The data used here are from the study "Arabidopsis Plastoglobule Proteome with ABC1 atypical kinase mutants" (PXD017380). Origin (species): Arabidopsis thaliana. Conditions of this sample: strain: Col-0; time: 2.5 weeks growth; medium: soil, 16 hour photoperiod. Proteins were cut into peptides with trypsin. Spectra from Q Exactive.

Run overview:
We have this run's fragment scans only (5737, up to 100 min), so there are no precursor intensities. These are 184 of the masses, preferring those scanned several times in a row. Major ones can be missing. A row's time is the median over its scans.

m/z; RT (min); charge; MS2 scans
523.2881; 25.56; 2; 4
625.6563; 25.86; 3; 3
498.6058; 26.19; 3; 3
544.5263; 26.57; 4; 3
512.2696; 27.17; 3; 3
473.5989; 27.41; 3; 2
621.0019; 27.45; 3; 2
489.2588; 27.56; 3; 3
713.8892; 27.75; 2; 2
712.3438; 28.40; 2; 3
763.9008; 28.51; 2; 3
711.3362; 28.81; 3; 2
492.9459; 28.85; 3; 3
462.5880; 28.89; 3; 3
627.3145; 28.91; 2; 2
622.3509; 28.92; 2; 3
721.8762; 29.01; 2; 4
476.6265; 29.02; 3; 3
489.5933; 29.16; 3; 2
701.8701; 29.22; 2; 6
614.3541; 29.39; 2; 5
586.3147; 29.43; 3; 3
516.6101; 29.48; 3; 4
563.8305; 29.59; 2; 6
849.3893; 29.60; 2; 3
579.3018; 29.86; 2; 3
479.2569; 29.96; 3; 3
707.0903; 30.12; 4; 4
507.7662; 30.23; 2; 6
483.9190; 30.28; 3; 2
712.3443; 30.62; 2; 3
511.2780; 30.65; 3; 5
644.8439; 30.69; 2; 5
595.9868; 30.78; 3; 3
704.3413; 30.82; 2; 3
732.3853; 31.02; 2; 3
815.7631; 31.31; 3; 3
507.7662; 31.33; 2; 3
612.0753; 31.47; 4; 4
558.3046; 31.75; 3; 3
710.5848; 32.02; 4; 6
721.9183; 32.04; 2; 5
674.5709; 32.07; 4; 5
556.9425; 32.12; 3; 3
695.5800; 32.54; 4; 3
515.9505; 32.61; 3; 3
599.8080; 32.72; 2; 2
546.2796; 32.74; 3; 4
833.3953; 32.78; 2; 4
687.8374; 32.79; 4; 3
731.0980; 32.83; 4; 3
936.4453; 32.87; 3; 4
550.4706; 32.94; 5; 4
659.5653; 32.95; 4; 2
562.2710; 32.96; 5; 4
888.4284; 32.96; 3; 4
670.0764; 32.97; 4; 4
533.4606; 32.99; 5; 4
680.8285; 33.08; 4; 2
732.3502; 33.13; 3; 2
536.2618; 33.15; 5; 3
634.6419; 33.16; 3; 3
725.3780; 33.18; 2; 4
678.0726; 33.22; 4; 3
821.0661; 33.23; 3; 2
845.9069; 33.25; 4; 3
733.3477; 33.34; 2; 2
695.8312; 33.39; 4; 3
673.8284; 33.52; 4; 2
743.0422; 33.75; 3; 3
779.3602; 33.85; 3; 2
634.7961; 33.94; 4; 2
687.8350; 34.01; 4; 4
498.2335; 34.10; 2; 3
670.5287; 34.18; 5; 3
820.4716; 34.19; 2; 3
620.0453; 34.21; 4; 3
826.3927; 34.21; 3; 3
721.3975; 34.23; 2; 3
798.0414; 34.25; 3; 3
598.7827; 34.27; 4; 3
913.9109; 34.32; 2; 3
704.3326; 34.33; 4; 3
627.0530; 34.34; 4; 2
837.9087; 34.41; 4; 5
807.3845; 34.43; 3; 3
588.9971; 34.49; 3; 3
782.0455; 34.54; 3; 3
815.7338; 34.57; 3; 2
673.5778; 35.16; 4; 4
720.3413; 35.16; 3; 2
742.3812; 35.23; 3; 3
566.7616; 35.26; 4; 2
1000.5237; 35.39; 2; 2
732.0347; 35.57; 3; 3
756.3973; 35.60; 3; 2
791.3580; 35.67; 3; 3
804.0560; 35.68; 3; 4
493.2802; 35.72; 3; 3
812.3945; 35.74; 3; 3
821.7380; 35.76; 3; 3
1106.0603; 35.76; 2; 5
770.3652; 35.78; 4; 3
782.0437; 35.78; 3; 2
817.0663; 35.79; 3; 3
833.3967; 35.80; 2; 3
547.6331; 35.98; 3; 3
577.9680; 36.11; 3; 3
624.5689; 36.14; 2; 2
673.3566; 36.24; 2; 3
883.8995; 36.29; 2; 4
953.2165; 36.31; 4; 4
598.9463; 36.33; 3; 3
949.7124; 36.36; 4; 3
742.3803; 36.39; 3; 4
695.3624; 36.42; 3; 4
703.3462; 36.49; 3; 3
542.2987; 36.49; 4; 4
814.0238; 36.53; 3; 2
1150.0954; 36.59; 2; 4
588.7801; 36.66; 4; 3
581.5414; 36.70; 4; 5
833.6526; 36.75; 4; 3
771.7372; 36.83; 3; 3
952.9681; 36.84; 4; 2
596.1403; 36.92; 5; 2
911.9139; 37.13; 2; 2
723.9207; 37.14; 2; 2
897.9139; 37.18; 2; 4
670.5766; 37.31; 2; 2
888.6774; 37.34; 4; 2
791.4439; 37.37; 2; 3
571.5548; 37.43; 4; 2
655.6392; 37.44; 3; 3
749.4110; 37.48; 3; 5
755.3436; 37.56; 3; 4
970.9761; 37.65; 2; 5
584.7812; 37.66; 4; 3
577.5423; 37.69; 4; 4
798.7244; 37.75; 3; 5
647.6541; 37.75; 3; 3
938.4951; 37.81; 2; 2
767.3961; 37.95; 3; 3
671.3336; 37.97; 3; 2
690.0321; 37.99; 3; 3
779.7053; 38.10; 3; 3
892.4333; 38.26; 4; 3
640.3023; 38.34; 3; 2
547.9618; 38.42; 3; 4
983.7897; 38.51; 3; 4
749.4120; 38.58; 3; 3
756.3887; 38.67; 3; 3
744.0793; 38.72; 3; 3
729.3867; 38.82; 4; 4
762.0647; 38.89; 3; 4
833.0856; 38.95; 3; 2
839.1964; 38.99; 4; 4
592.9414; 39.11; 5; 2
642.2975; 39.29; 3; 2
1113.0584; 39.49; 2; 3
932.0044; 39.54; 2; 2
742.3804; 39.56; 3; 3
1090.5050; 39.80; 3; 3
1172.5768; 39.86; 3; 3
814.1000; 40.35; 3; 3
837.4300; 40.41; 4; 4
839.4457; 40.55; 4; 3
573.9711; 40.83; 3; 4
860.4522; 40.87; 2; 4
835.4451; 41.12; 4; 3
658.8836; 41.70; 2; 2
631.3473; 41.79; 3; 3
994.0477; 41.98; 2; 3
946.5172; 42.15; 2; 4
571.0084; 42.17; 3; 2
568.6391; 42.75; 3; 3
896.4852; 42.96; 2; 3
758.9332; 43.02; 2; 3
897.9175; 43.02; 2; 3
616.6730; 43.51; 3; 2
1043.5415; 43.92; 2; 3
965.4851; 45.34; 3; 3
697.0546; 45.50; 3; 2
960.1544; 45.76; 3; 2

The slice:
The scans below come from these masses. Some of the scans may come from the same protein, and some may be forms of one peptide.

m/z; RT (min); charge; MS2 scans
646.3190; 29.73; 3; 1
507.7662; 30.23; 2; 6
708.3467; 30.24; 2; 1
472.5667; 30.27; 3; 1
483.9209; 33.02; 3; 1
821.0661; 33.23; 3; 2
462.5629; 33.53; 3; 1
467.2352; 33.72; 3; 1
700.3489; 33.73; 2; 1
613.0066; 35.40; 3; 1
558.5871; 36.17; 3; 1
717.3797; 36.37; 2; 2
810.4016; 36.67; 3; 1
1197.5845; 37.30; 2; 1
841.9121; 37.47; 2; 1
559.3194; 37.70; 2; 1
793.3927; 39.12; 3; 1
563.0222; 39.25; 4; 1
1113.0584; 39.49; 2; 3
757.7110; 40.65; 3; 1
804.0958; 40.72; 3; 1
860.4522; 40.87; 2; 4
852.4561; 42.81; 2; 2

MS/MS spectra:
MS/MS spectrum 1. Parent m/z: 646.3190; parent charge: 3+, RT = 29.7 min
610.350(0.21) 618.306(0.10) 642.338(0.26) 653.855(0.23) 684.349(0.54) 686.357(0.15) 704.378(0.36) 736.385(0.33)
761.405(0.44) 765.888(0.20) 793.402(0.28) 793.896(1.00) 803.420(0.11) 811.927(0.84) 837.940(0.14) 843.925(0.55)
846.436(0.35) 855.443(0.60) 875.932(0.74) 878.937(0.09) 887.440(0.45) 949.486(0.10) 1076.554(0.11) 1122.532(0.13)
Best candidate: YSTNTSPRW(ox)PLAQPM(ox)R (less likely); else YSTNTSP(ox)RWPLAQPM(ox)R (less likely); else YSTNTSPRWP(ox)LAQPM(ox)R (less likely)
Localization is not certain.
Ions assigned under the best match: {"y5": 618.306, "y10++": 642.338, "y12-CH4SO++": 704.378, "y12++": 736.385, "y13-CH4SO++": 761.405, "y13++": 793.402, "y14-CH4SO++": 811.927, "y14++": 843.925, "y15-CH4SO++": 855.443, "y15-NH3++": 878.937, "y15++": 887.440}

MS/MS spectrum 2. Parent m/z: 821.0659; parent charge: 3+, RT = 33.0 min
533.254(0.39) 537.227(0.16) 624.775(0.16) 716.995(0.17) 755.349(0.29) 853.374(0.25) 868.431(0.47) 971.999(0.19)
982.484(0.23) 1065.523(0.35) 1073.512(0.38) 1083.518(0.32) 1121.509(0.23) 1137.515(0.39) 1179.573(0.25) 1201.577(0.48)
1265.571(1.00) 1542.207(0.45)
Best candidate: FLGHNGEINTIQGNLNW(ox)M(ox)QSR (less likely)
Ions assigned: {"b10-H2O++": 533.254, "y10-NH3++": 624.775, "b7": 755.349, "y6": 853.374, "b8": 868.431, "b9": 982.484, "b10-H2O": 1065.523, "y9-CH4SO": 1073.512, "b10": 1083.518, "y9": 1137.515, "b11-NH3": 1179.573, "y10-CH4SO": 1201.577, "y10": 1265.571}

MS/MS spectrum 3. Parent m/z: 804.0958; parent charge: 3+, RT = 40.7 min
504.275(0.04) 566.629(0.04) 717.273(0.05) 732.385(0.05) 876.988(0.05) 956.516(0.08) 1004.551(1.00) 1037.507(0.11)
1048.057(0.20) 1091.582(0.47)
Best candidate: DLSSPSALRPQVANLEDILSER (highly likely)
Ions assigned: {"y4": 504.275, "y6": 732.385, "y15++": 876.988, "y8-H2O": 956.516, "y18++": 1004.551, "y19++": 1048.057, "y20++": 1091.582}

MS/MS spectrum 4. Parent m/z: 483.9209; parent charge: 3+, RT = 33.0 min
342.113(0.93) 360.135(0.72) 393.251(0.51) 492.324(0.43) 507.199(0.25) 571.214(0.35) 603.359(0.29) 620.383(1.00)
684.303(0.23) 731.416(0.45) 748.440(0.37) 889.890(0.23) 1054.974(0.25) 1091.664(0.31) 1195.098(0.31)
Best candidate: ETM(ox)PNIQQVFVK (highly likely)
Ions assigned: {"y3": 393.251, "y4": 492.324, "b5-H2O": 571.214, "y5-NH3": 603.359, "y5": 620.383, "b6-H2O": 684.303, "y6-NH3": 731.416, "y6": 748.440}

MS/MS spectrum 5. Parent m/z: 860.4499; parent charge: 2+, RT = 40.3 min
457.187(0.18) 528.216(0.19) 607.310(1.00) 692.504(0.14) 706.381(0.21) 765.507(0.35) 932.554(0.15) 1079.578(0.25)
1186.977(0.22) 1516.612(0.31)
Best candidate: TPEEALM(ox)ILVPEAYK (more likely than not); else TPEESLMILVPEAYK (less likely)
The fragments do not clearly separate these candidates.
Ions assigned under the best match: {"b4": 457.187, "y5": 607.310, "y6": 706.381, "y8": 932.554, "y9": 1079.578}

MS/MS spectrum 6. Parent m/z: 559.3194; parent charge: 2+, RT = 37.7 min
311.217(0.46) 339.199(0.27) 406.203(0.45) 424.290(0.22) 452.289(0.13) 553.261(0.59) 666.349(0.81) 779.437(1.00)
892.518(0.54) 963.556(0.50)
Best candidate: GPALLLFSDGK (almost certain)
Ions assigned: {"b5": 452.289, "y5": 553.261, "y6": 666.349, "y7": 779.437, "y8": 892.518, "y9": 963.556}

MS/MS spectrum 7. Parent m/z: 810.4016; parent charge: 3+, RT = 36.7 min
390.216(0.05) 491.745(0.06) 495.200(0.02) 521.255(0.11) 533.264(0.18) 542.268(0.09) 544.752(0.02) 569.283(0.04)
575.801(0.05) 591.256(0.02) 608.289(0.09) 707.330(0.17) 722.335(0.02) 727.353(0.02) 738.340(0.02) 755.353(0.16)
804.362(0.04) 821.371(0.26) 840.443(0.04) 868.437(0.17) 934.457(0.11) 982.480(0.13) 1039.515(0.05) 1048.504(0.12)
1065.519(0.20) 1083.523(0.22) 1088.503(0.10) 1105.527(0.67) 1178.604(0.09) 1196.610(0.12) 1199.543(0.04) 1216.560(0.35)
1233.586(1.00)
Best candidate: FLGHNGEINTIQGNLNWMQSR (almost certain)
Ions assigned: {"y3": 390.216, "b9++": 491.745, "y4": 521.255, "b10-H2O++": 533.264, "b10++": 542.268, "y9-NH3++": 544.752, "b5": 569.283, "b6-H2O": 608.289, "y5": 707.330, "a7": 727.353, "b7": 755.353, "y6-NH3": 804.362, "y6": 821.371, "a8": 840.443, "b8": 868.437, "y7": 934.457, "b9": 982.480, "y8": 1048.504, "b10-H2O": 1065.519, "b10": 1083.523, "y9-NH3": 1088.503, "y9": 1105.527, "b11-H2O": 1178.604, "b11": 1196.610, "y10-NH3": 1216.560, "y10": 1233.586}

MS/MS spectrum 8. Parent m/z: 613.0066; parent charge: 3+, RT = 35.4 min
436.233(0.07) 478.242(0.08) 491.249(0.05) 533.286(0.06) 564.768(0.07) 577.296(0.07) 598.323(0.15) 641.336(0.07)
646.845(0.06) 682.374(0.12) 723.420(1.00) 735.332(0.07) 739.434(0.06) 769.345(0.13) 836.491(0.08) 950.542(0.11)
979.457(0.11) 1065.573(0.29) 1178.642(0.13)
Best candidate: GVGFIANLDNIPSHGVVK (highly likely)
Ions assigned: {"int(PSHGV)": 478.242, "y10++": 533.286, "b7-H2O": 641.336, "y12++": 646.845, "y13++": 682.374, "y7": 723.420, "y8": 836.491, "y9": 950.542, "y10": 1065.573, "y11": 1178.642}

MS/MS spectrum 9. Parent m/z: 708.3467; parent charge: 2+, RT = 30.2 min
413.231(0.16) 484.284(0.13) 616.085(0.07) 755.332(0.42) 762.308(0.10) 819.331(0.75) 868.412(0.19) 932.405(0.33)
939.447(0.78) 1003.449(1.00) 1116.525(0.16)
Best candidate: DALIALGC(cam)M(ox)E(me)HR (less likely); else DALIALGC(cam)ME(me)H(ox)R (less likely)
Localization is not certain.
Ions assigned under the best match: {"b5": 484.284, "y6-CH4SO": 755.332, "y5": 762.308, "y6": 819.331, "y7-CH4SO": 868.412, "y7": 932.405, "y8-CH4SO": 939.447, "y8": 1003.449, "y9": 1116.525}

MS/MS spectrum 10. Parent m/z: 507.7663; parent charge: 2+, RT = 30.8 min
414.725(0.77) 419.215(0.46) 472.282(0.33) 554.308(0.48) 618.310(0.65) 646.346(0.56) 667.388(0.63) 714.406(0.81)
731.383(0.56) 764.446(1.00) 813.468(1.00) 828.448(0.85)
Best candidate: WPLAQPM(ox)R (almost certain)
Ions assigned: {"y7++": 414.725, "y3": 419.215, "y5-CH4SO": 554.308, "y5": 618.310, "y6": 731.383, "y7-CH4SO": 764.446, "y7": 828.448}

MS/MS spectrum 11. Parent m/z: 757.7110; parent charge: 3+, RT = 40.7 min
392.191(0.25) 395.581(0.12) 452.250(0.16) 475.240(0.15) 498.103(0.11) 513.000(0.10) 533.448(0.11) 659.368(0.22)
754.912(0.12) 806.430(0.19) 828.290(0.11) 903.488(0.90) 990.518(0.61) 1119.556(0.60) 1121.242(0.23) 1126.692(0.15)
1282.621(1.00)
Best candidate: YLDLQNELYESPFAIYHR (highly likely)
Ions assigned: {"y7++": 452.250, "y3": 475.240, "y5": 659.368, "y6": 806.430, "y7": 903.488, "y8": 990.518, "y9": 1119.556, "y10": 1282.621}

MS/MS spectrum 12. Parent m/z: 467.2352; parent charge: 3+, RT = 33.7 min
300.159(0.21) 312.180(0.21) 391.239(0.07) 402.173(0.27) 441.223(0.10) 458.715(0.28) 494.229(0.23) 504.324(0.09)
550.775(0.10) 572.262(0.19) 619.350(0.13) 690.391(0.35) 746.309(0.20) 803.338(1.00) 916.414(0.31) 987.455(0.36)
Best candidate: DALIALGC(pam)MEHR (highly likely)
Ions assigned: {"b3": 300.159, "y2": 312.180, "y6++": 402.173, "y3": 441.223, "y7++": 458.715, "y8++": 494.229, "y9++": 550.775, "y4": 572.262, "y5": 746.309, "y6": 803.338, "y7": 916.414, "y8": 987.455}

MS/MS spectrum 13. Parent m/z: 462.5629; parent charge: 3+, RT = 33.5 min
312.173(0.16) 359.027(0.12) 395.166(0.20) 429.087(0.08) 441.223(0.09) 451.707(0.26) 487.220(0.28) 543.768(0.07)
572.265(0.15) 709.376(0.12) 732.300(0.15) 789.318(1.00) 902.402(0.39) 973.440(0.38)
Relative to scan 12, this peptide measures about 14.02 Da lighter. Shared peaks include that scan's y3 and y4. Moved by the same mass, divided by the ion's charge: that scan's y5 to 732.300, y6 to 789.318, y6++ to 395.166, y7 to 902.402, y7++ to 451.707.
Best candidate: DALIALGC(cam)MEHR (almost certain)
Ions assigned: {"y6++": 395.166, "y3": 441.223, "y7++": 451.707, "y8++": 487.220, "y9++": 543.768, "y4": 572.265, "y5": 732.300, "y6": 789.318, "y7": 902.402, "y8": 973.440}

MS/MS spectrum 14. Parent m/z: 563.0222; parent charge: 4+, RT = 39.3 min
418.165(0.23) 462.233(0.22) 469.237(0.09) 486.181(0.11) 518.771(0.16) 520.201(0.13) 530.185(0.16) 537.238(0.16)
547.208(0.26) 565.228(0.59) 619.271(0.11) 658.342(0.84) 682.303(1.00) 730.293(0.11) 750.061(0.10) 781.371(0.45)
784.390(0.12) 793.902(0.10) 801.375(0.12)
Best candidate: TSDNFVYVASEVGVVPVDEAK + an aluminium ion in place of three protons (+23.958 Da) (site open) (about even)
Ions assigned: {"b4": 418.165, "y9++": 469.237, "y4": 486.181, "y10++": 518.771, "a5": 537.238, "b5": 565.228, "y6": 682.303, "y7": 781.371, "y15-H2O++": 784.390}

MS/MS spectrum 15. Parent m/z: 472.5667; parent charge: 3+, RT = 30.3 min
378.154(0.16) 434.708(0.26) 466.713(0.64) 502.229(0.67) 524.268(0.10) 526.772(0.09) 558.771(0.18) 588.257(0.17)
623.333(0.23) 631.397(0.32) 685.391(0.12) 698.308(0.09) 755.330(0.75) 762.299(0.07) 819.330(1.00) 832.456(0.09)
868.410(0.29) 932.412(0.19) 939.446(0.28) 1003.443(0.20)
Against scan 12, this peptide measures about 15.99 Da heavier. Shifted by that mass, divided by the ion's charge: that scan's y4 to 588.257, y5 to 762.299, y6 to 819.330, y7 to 932.412, y7++ to 466.713.
Best candidate: DALIALGC(pam)M(ox)EHR (more likely than not); else DALIALGC(pam)MEH(ox)R (less likely)
Localization is not certain.
Ions assigned under the best match: {"y7-CH4SO++": 434.708, "y7++": 466.713, "y8++": 502.229, "y9-CH4SO++": 526.772, "y9++": 558.771, "y4": 588.257, "y5-CH4SO": 698.308, "y6-CH4SO": 755.330, "y5": 762.299, "y6": 819.330, "y7-CH4SO": 868.410, "y7": 932.412, "y8-CH4SO": 939.446, "y8": 1003.443}

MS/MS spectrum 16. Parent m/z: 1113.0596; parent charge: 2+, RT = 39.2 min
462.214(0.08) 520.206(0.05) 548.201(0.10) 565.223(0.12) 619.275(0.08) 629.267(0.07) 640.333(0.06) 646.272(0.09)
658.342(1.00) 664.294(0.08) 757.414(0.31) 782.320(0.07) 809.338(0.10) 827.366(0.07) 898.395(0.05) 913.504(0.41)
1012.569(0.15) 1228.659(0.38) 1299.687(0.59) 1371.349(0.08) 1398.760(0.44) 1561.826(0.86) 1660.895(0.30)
Best candidate: TSDNFVYVASEVGVVPVDEAK (almost certain)
Ions assigned: {"y4": 462.214, "b5-NH3": 548.201, "b5": 565.223, "y6-H2O": 640.333, "b6-H2O": 646.272, "y6": 658.342, "b6": 664.294, "y7": 757.414, "b7-H2O": 809.338, "b7": 827.366, "y9": 913.504, "y10": 1012.569, "y12": 1228.659, "y13": 1299.687, "y14": 1398.760, "y15": 1561.826, "y16": 1660.895}

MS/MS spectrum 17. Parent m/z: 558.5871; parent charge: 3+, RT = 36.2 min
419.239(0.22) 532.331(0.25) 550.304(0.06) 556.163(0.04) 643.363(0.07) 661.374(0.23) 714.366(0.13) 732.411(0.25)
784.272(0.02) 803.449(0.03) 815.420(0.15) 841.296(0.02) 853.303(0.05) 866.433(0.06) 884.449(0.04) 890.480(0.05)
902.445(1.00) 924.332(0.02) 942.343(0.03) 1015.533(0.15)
Best candidate: GSDSANLDSAAEIMIR with an aluminium ion in place of three protons (+23.958 Da); the site is not settled (about even)
Ions assigned: {"y4": 532.331, "b6": 556.163, "y5-H2O": 643.363, "y5": 661.374, "y6": 732.411, "b8": 784.272, "y7": 803.449, "b9-H2O": 853.303, "y8": 890.480, "b10-H2O": 924.332, "b10": 942.343}

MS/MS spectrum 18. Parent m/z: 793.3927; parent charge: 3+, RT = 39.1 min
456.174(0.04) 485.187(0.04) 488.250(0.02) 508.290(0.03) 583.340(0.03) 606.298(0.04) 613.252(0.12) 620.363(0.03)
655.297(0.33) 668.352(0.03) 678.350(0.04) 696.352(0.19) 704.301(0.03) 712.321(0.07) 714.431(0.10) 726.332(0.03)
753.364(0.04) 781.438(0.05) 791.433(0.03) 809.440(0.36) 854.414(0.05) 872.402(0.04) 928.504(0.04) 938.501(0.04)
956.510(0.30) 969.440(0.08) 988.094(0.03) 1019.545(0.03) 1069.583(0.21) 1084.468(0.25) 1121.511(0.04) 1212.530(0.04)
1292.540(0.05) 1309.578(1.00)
Best candidate: LHTGVGMIFLPQDDTFMQEAK (almost certain)
Ions assigned: {"int(PQDD)": 456.174, "b5": 508.290, "y5": 606.298, "y11++": 655.297, "b7-H2O": 678.350, "b7": 696.352, "y6": 753.364, "b8-H2O": 791.433, "b8": 809.440, "y7": 854.414, "b9-H2O": 938.501, "b9": 956.510, "y8": 969.440, "b10": 1069.583, "y9": 1084.468, "y10": 1212.530, "y11-NH3": 1292.540, "y11": 1309.578}

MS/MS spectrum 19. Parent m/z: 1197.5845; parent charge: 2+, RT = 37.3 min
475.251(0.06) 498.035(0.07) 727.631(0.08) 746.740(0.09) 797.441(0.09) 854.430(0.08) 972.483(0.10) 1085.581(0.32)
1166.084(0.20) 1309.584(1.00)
Best candidate: LHTGVGM(ox)IFLPQDDTFMQEAK (about even)
Ions assigned: {"y4": 475.251, "b9": 972.483, "b10": 1085.581, "y11": 1309.584}

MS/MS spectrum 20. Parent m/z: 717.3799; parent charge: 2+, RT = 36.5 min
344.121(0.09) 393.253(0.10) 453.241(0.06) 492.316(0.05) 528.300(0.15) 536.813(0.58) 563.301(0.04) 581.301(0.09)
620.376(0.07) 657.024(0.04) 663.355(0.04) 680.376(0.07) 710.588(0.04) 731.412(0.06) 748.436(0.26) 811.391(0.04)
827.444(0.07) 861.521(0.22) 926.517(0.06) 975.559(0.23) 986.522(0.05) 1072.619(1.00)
Relative to scan 4, the neutral mass is about 16.00 Da lighter. The peaks in common include scan 4's y3, y4, y5 and y6.
Best candidate: ETMPNIQQVFVK (almost certain)
Ions assigned: {"y3": 393.253, "y4": 492.316, "y9-NH3++": 528.300, "y9++": 536.813, "int(PNIQQ)": 581.301, "y5": 620.376, "int(PNIQQV)": 680.376, "y6-NH3": 731.412, "y6": 748.436, "y7": 861.521, "y8": 975.559, "y9": 1072.619}

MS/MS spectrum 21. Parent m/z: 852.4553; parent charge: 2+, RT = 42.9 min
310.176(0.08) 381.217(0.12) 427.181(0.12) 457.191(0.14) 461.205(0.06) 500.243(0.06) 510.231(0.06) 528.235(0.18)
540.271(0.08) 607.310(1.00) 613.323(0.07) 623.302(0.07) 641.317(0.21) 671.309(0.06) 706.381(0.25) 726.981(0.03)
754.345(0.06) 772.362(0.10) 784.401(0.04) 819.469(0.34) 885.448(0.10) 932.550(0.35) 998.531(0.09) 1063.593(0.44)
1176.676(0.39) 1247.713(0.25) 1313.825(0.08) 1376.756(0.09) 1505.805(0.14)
Best candidate: TPEEALMILVPEAYK (almost certain)
Ions assigned: {"y2": 310.176, "y3": 381.217, "b4": 457.191, "int(PEAY)": 461.205, "b5-H2O": 510.231, "b5": 528.235, "int(PEEAL)": 540.271, "y5": 607.310, "a6": 613.323, "b6-H2O": 623.302, "b6": 641.317, "int(PEEALM)": 671.309, "y6": 706.381, "b7-H2O": 754.345, "b7": 772.362, "y7": 819.469, "b8": 885.448, "y8": 932.550, "b9": 998.531, "y9": 1063.593, "y10": 1176.676, "y11": 1247.713, "y12": 1376.756, "y13": 1505.805}

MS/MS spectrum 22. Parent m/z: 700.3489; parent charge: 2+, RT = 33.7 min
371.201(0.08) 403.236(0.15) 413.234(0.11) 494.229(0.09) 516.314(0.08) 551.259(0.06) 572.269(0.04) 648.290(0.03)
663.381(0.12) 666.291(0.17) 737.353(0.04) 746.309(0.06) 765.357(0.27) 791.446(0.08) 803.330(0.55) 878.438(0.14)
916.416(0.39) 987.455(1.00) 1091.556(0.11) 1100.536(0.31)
Same neutral mass as scan 12, at another charge and at about the same time. Shared peaks include that scan's y5, y6, y7, y8 and y8++.
Best candidate: DALIALGC(pam)MEHR (more likely than not)
Ions assigned: {"y8++": 494.229, "y5": 746.309, "y6": 803.330, "y7": 916.416, "y8": 987.455, "y9": 1100.536}

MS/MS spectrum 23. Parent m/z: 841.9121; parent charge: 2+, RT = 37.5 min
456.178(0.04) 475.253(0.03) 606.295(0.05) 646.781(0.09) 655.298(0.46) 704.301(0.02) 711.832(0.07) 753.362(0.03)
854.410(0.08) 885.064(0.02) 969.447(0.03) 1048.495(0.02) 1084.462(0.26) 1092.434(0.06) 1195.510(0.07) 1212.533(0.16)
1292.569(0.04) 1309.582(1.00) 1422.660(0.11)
Relative to scan 18, this peptide measures about 695.35 Da lighter. The peaks in common include that scan's y5, y6, y7, y8, y9, y10, y11 and y11++.
Best candidate: IFLPQDDTFMQEAK (almost certain)
Ions assigned: {"y4": 475.253, "y5": 606.295, "y11-NH3++": 646.781, "y11++": 655.298, "y12++": 711.832, "y6": 753.362, "y7": 854.410, "y8": 969.447, "y9": 1084.462, "y10-NH3": 1195.510, "y10": 1212.533, "y11-NH3": 1292.569, "y11": 1309.582, "y12": 1422.660}

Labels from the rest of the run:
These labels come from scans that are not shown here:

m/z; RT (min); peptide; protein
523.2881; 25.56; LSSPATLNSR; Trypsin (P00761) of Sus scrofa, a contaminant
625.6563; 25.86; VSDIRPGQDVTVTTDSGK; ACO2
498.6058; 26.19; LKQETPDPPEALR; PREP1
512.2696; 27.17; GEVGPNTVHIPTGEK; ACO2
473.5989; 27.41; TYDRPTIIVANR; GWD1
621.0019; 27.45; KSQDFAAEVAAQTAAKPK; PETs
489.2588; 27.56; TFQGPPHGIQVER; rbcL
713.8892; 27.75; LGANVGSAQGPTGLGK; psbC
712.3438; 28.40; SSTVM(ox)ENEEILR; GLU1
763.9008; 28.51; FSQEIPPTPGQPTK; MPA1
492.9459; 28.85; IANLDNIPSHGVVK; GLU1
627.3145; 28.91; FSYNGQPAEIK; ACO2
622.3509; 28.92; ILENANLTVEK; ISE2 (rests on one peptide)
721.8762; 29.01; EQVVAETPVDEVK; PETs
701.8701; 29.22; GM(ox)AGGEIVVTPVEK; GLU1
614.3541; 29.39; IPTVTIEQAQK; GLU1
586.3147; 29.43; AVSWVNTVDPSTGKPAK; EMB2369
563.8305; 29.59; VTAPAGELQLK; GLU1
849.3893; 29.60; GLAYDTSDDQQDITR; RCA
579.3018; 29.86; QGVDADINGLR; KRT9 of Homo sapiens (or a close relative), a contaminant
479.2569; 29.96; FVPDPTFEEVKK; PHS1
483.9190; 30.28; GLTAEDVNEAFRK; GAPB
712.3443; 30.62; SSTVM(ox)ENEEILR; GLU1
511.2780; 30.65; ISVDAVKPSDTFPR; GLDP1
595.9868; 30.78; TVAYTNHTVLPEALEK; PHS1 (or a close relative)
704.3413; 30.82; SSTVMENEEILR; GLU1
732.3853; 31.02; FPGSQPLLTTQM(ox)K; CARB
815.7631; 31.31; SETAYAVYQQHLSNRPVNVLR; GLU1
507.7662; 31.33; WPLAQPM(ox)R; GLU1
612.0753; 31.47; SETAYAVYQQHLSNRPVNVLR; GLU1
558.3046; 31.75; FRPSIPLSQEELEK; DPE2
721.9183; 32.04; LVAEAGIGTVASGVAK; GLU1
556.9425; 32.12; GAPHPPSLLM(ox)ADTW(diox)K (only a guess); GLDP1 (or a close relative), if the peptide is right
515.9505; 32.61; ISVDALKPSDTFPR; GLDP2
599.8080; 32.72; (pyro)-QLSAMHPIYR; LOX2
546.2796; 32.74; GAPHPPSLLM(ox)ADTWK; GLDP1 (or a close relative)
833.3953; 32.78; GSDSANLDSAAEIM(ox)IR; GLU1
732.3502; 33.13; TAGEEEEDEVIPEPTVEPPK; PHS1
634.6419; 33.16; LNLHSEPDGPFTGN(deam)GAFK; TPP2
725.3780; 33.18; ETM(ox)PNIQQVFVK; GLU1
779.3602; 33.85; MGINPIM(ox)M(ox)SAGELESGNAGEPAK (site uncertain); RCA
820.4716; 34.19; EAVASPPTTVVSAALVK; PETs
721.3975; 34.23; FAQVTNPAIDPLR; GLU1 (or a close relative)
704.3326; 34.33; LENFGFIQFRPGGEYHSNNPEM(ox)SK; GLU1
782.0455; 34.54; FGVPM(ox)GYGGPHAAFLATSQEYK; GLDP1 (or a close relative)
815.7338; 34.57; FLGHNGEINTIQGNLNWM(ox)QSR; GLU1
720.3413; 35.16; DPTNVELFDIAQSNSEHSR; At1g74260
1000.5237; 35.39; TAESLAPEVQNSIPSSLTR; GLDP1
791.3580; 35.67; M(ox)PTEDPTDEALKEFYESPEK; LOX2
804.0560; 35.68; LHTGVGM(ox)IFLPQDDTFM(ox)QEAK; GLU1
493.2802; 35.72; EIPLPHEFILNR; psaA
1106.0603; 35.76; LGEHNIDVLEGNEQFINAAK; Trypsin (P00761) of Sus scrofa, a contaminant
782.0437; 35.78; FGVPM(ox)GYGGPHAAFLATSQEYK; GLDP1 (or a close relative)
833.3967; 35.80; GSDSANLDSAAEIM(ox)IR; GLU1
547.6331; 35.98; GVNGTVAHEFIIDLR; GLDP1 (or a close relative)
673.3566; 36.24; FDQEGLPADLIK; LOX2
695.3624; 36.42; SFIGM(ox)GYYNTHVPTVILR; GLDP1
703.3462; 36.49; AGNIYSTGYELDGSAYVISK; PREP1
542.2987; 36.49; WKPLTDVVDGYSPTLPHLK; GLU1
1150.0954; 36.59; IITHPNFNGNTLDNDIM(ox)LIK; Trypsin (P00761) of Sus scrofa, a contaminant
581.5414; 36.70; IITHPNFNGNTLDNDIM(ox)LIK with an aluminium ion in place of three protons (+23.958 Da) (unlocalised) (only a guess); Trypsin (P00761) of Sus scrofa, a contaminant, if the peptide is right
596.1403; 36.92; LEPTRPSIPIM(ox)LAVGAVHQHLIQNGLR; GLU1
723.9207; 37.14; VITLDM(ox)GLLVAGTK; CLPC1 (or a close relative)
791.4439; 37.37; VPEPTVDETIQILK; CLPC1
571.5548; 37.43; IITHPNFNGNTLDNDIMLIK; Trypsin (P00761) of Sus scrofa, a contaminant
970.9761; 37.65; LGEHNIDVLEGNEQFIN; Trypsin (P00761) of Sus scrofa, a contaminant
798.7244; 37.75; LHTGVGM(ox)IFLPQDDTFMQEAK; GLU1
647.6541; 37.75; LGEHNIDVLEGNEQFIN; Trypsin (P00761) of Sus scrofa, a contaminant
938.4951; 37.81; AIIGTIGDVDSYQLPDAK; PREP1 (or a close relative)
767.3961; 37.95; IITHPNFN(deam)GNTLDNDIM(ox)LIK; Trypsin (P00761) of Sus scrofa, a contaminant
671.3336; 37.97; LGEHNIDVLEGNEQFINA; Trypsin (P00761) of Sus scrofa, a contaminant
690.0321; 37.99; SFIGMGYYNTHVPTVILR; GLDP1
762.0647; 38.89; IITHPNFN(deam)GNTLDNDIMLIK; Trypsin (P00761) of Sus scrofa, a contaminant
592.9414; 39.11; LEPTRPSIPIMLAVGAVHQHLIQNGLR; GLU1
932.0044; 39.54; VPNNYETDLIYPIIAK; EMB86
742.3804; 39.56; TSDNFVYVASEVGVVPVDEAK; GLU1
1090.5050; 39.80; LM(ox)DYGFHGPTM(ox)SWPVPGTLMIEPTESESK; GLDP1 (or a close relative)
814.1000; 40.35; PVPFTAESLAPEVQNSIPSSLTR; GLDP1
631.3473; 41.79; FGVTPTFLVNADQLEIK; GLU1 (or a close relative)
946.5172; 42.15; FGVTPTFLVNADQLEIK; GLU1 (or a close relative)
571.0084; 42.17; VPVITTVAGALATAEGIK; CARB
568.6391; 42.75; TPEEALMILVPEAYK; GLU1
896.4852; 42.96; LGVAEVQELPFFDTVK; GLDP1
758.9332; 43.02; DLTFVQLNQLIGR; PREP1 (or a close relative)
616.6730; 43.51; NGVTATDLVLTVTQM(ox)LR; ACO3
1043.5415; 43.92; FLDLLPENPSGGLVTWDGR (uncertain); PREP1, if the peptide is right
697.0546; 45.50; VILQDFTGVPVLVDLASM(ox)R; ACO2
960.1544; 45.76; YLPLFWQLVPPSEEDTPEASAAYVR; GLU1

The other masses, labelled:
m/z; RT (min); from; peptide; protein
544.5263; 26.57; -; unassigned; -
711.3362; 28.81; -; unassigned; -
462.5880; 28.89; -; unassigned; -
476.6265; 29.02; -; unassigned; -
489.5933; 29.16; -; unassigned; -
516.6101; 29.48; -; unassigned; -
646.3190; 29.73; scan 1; YSTNTSPRW(ox)PLAQPM(ox)R (only a guess); GLU1, if the peptide is right
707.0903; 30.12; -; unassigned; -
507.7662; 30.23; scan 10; WPLAQPM(ox)R; GLU1
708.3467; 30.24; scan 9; DALIALGC(cam)M(ox)E(me)HR (only a guess); GLU1 (or a close relative), if the peptide is right
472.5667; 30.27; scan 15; DALIALGC(pam)M(ox)EHR (site uncertain); GLU1 (or a close relative)
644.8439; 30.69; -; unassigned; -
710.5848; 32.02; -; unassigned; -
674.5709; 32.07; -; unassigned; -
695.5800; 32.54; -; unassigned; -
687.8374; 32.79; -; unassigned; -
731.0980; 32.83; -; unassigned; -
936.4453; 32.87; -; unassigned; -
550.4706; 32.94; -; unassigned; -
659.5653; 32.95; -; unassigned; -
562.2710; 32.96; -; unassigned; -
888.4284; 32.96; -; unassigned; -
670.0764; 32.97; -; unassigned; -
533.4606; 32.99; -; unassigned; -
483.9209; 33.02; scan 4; ETM(ox)PNIQQVFVK; GLU1
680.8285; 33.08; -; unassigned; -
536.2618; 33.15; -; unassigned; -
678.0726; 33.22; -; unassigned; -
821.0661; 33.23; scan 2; FLGHNGEINTIQGNLNW(ox)M(ox)QSR (only a guess); GLU1, if the peptide is right
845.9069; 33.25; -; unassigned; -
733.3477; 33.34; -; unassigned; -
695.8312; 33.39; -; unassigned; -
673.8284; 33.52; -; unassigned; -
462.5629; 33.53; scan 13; DALIALGC(cam)MEHR; GLU1 (or a close relative)
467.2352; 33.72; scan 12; DALIALGC(pam)MEHR; GLU1 (or a close relative)
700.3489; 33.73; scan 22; DALIALGC(pam)MEHR (uncertain); GLU1 (or a close relative), if the peptide is right
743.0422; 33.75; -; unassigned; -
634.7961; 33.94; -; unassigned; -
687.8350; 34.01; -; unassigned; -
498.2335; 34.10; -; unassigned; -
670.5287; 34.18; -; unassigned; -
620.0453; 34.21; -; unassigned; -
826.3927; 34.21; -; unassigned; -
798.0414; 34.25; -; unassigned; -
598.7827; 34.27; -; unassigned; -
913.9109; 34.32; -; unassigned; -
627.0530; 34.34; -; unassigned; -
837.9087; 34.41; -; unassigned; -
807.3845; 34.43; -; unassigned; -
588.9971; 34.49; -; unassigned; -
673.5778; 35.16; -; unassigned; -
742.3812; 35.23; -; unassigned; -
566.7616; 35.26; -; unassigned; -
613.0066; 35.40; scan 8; GVGFIANLDNIPSHGVVK; GLU1
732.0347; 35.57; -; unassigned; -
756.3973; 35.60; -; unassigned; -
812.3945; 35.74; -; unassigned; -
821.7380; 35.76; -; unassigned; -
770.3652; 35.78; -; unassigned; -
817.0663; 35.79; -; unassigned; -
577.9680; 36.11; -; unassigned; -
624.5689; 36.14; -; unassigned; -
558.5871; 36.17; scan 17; GSDSANLDSAAEIMIR + an aluminium ion in place of three protons (+23.958 Da) (site open) (only a guess); GLU1, if the peptide is right
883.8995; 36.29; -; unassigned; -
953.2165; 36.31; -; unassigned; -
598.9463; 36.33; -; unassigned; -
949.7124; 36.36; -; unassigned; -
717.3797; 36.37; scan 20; ETMPNIQQVFVK; GLU1
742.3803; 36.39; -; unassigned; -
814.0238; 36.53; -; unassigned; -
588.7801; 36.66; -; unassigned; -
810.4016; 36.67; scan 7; FLGHNGEINTIQGNLNWMQSR; GLU1
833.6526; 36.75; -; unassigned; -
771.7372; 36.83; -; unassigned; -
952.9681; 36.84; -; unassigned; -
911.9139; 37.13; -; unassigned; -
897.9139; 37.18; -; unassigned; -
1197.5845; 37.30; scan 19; LHTGVGM(ox)IFLPQDDTFMQEAK (uncertain); GLU1, if the peptide is right
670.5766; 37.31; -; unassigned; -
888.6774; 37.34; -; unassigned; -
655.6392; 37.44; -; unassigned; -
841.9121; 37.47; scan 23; IFLPQDDTFMQEAK; GLU1
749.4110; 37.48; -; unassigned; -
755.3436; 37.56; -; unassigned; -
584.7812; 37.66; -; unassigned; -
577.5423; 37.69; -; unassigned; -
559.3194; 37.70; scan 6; GPALLLFSDGK; GLU1
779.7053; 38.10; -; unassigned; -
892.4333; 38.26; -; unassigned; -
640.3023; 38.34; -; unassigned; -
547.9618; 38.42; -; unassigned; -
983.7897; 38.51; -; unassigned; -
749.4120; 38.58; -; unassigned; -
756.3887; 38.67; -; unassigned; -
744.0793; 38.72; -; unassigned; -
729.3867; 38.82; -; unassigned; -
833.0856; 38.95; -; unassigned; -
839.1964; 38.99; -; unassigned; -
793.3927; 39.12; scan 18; LHTGVGMIFLPQDDTFMQEAK; GLU1
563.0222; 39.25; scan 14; TSDNFVYVASEVGVVPVDEAK with an aluminium ion in place of three protons (+23.958 Da); the site is not settled (only a guess); GLU1, if the peptide is right
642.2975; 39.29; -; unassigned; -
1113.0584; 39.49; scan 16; TSDNFVYVASEVGVVPVDEAK; GLU1
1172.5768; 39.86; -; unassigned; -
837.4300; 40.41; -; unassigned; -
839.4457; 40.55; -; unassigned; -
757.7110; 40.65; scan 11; YLDLQNELYESPFAIYHR; GLU1
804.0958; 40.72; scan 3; DLSSPSALRPQVANLEDILSER; GLU1
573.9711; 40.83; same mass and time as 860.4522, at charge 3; TPEEALM(ox)ILVPEAYK (uncertain); GLU1, if the peptide is right
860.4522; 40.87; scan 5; TPEEALM(ox)ILVPEAYK (uncertain); GLU1, if the peptide is right
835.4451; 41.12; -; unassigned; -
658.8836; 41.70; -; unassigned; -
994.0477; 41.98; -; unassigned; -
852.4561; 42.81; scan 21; TPEEALMILVPEAYK; GLU1
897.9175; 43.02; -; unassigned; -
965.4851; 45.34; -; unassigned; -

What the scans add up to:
- Scans 3, 4, 6, 7, 8, 10, 11, 12, 13, 15, 16, 18, 20, 21 and 23: 12 peptides of Ferredoxin-dependent glutamate synthase 1, chloroplastic/mitochondrial (GLU1, Q9ZNZ7). These scans cover residues 82-103, 107-136, 175-195, 228-239, 298-315, 325-353, 396-410, 438-448 and 467-487 of its 1622 residues. 1 of the peptides could also come from a close relative. Scans 1, 2, 5, 9, 14, 17, 19 and 22 may belong here too.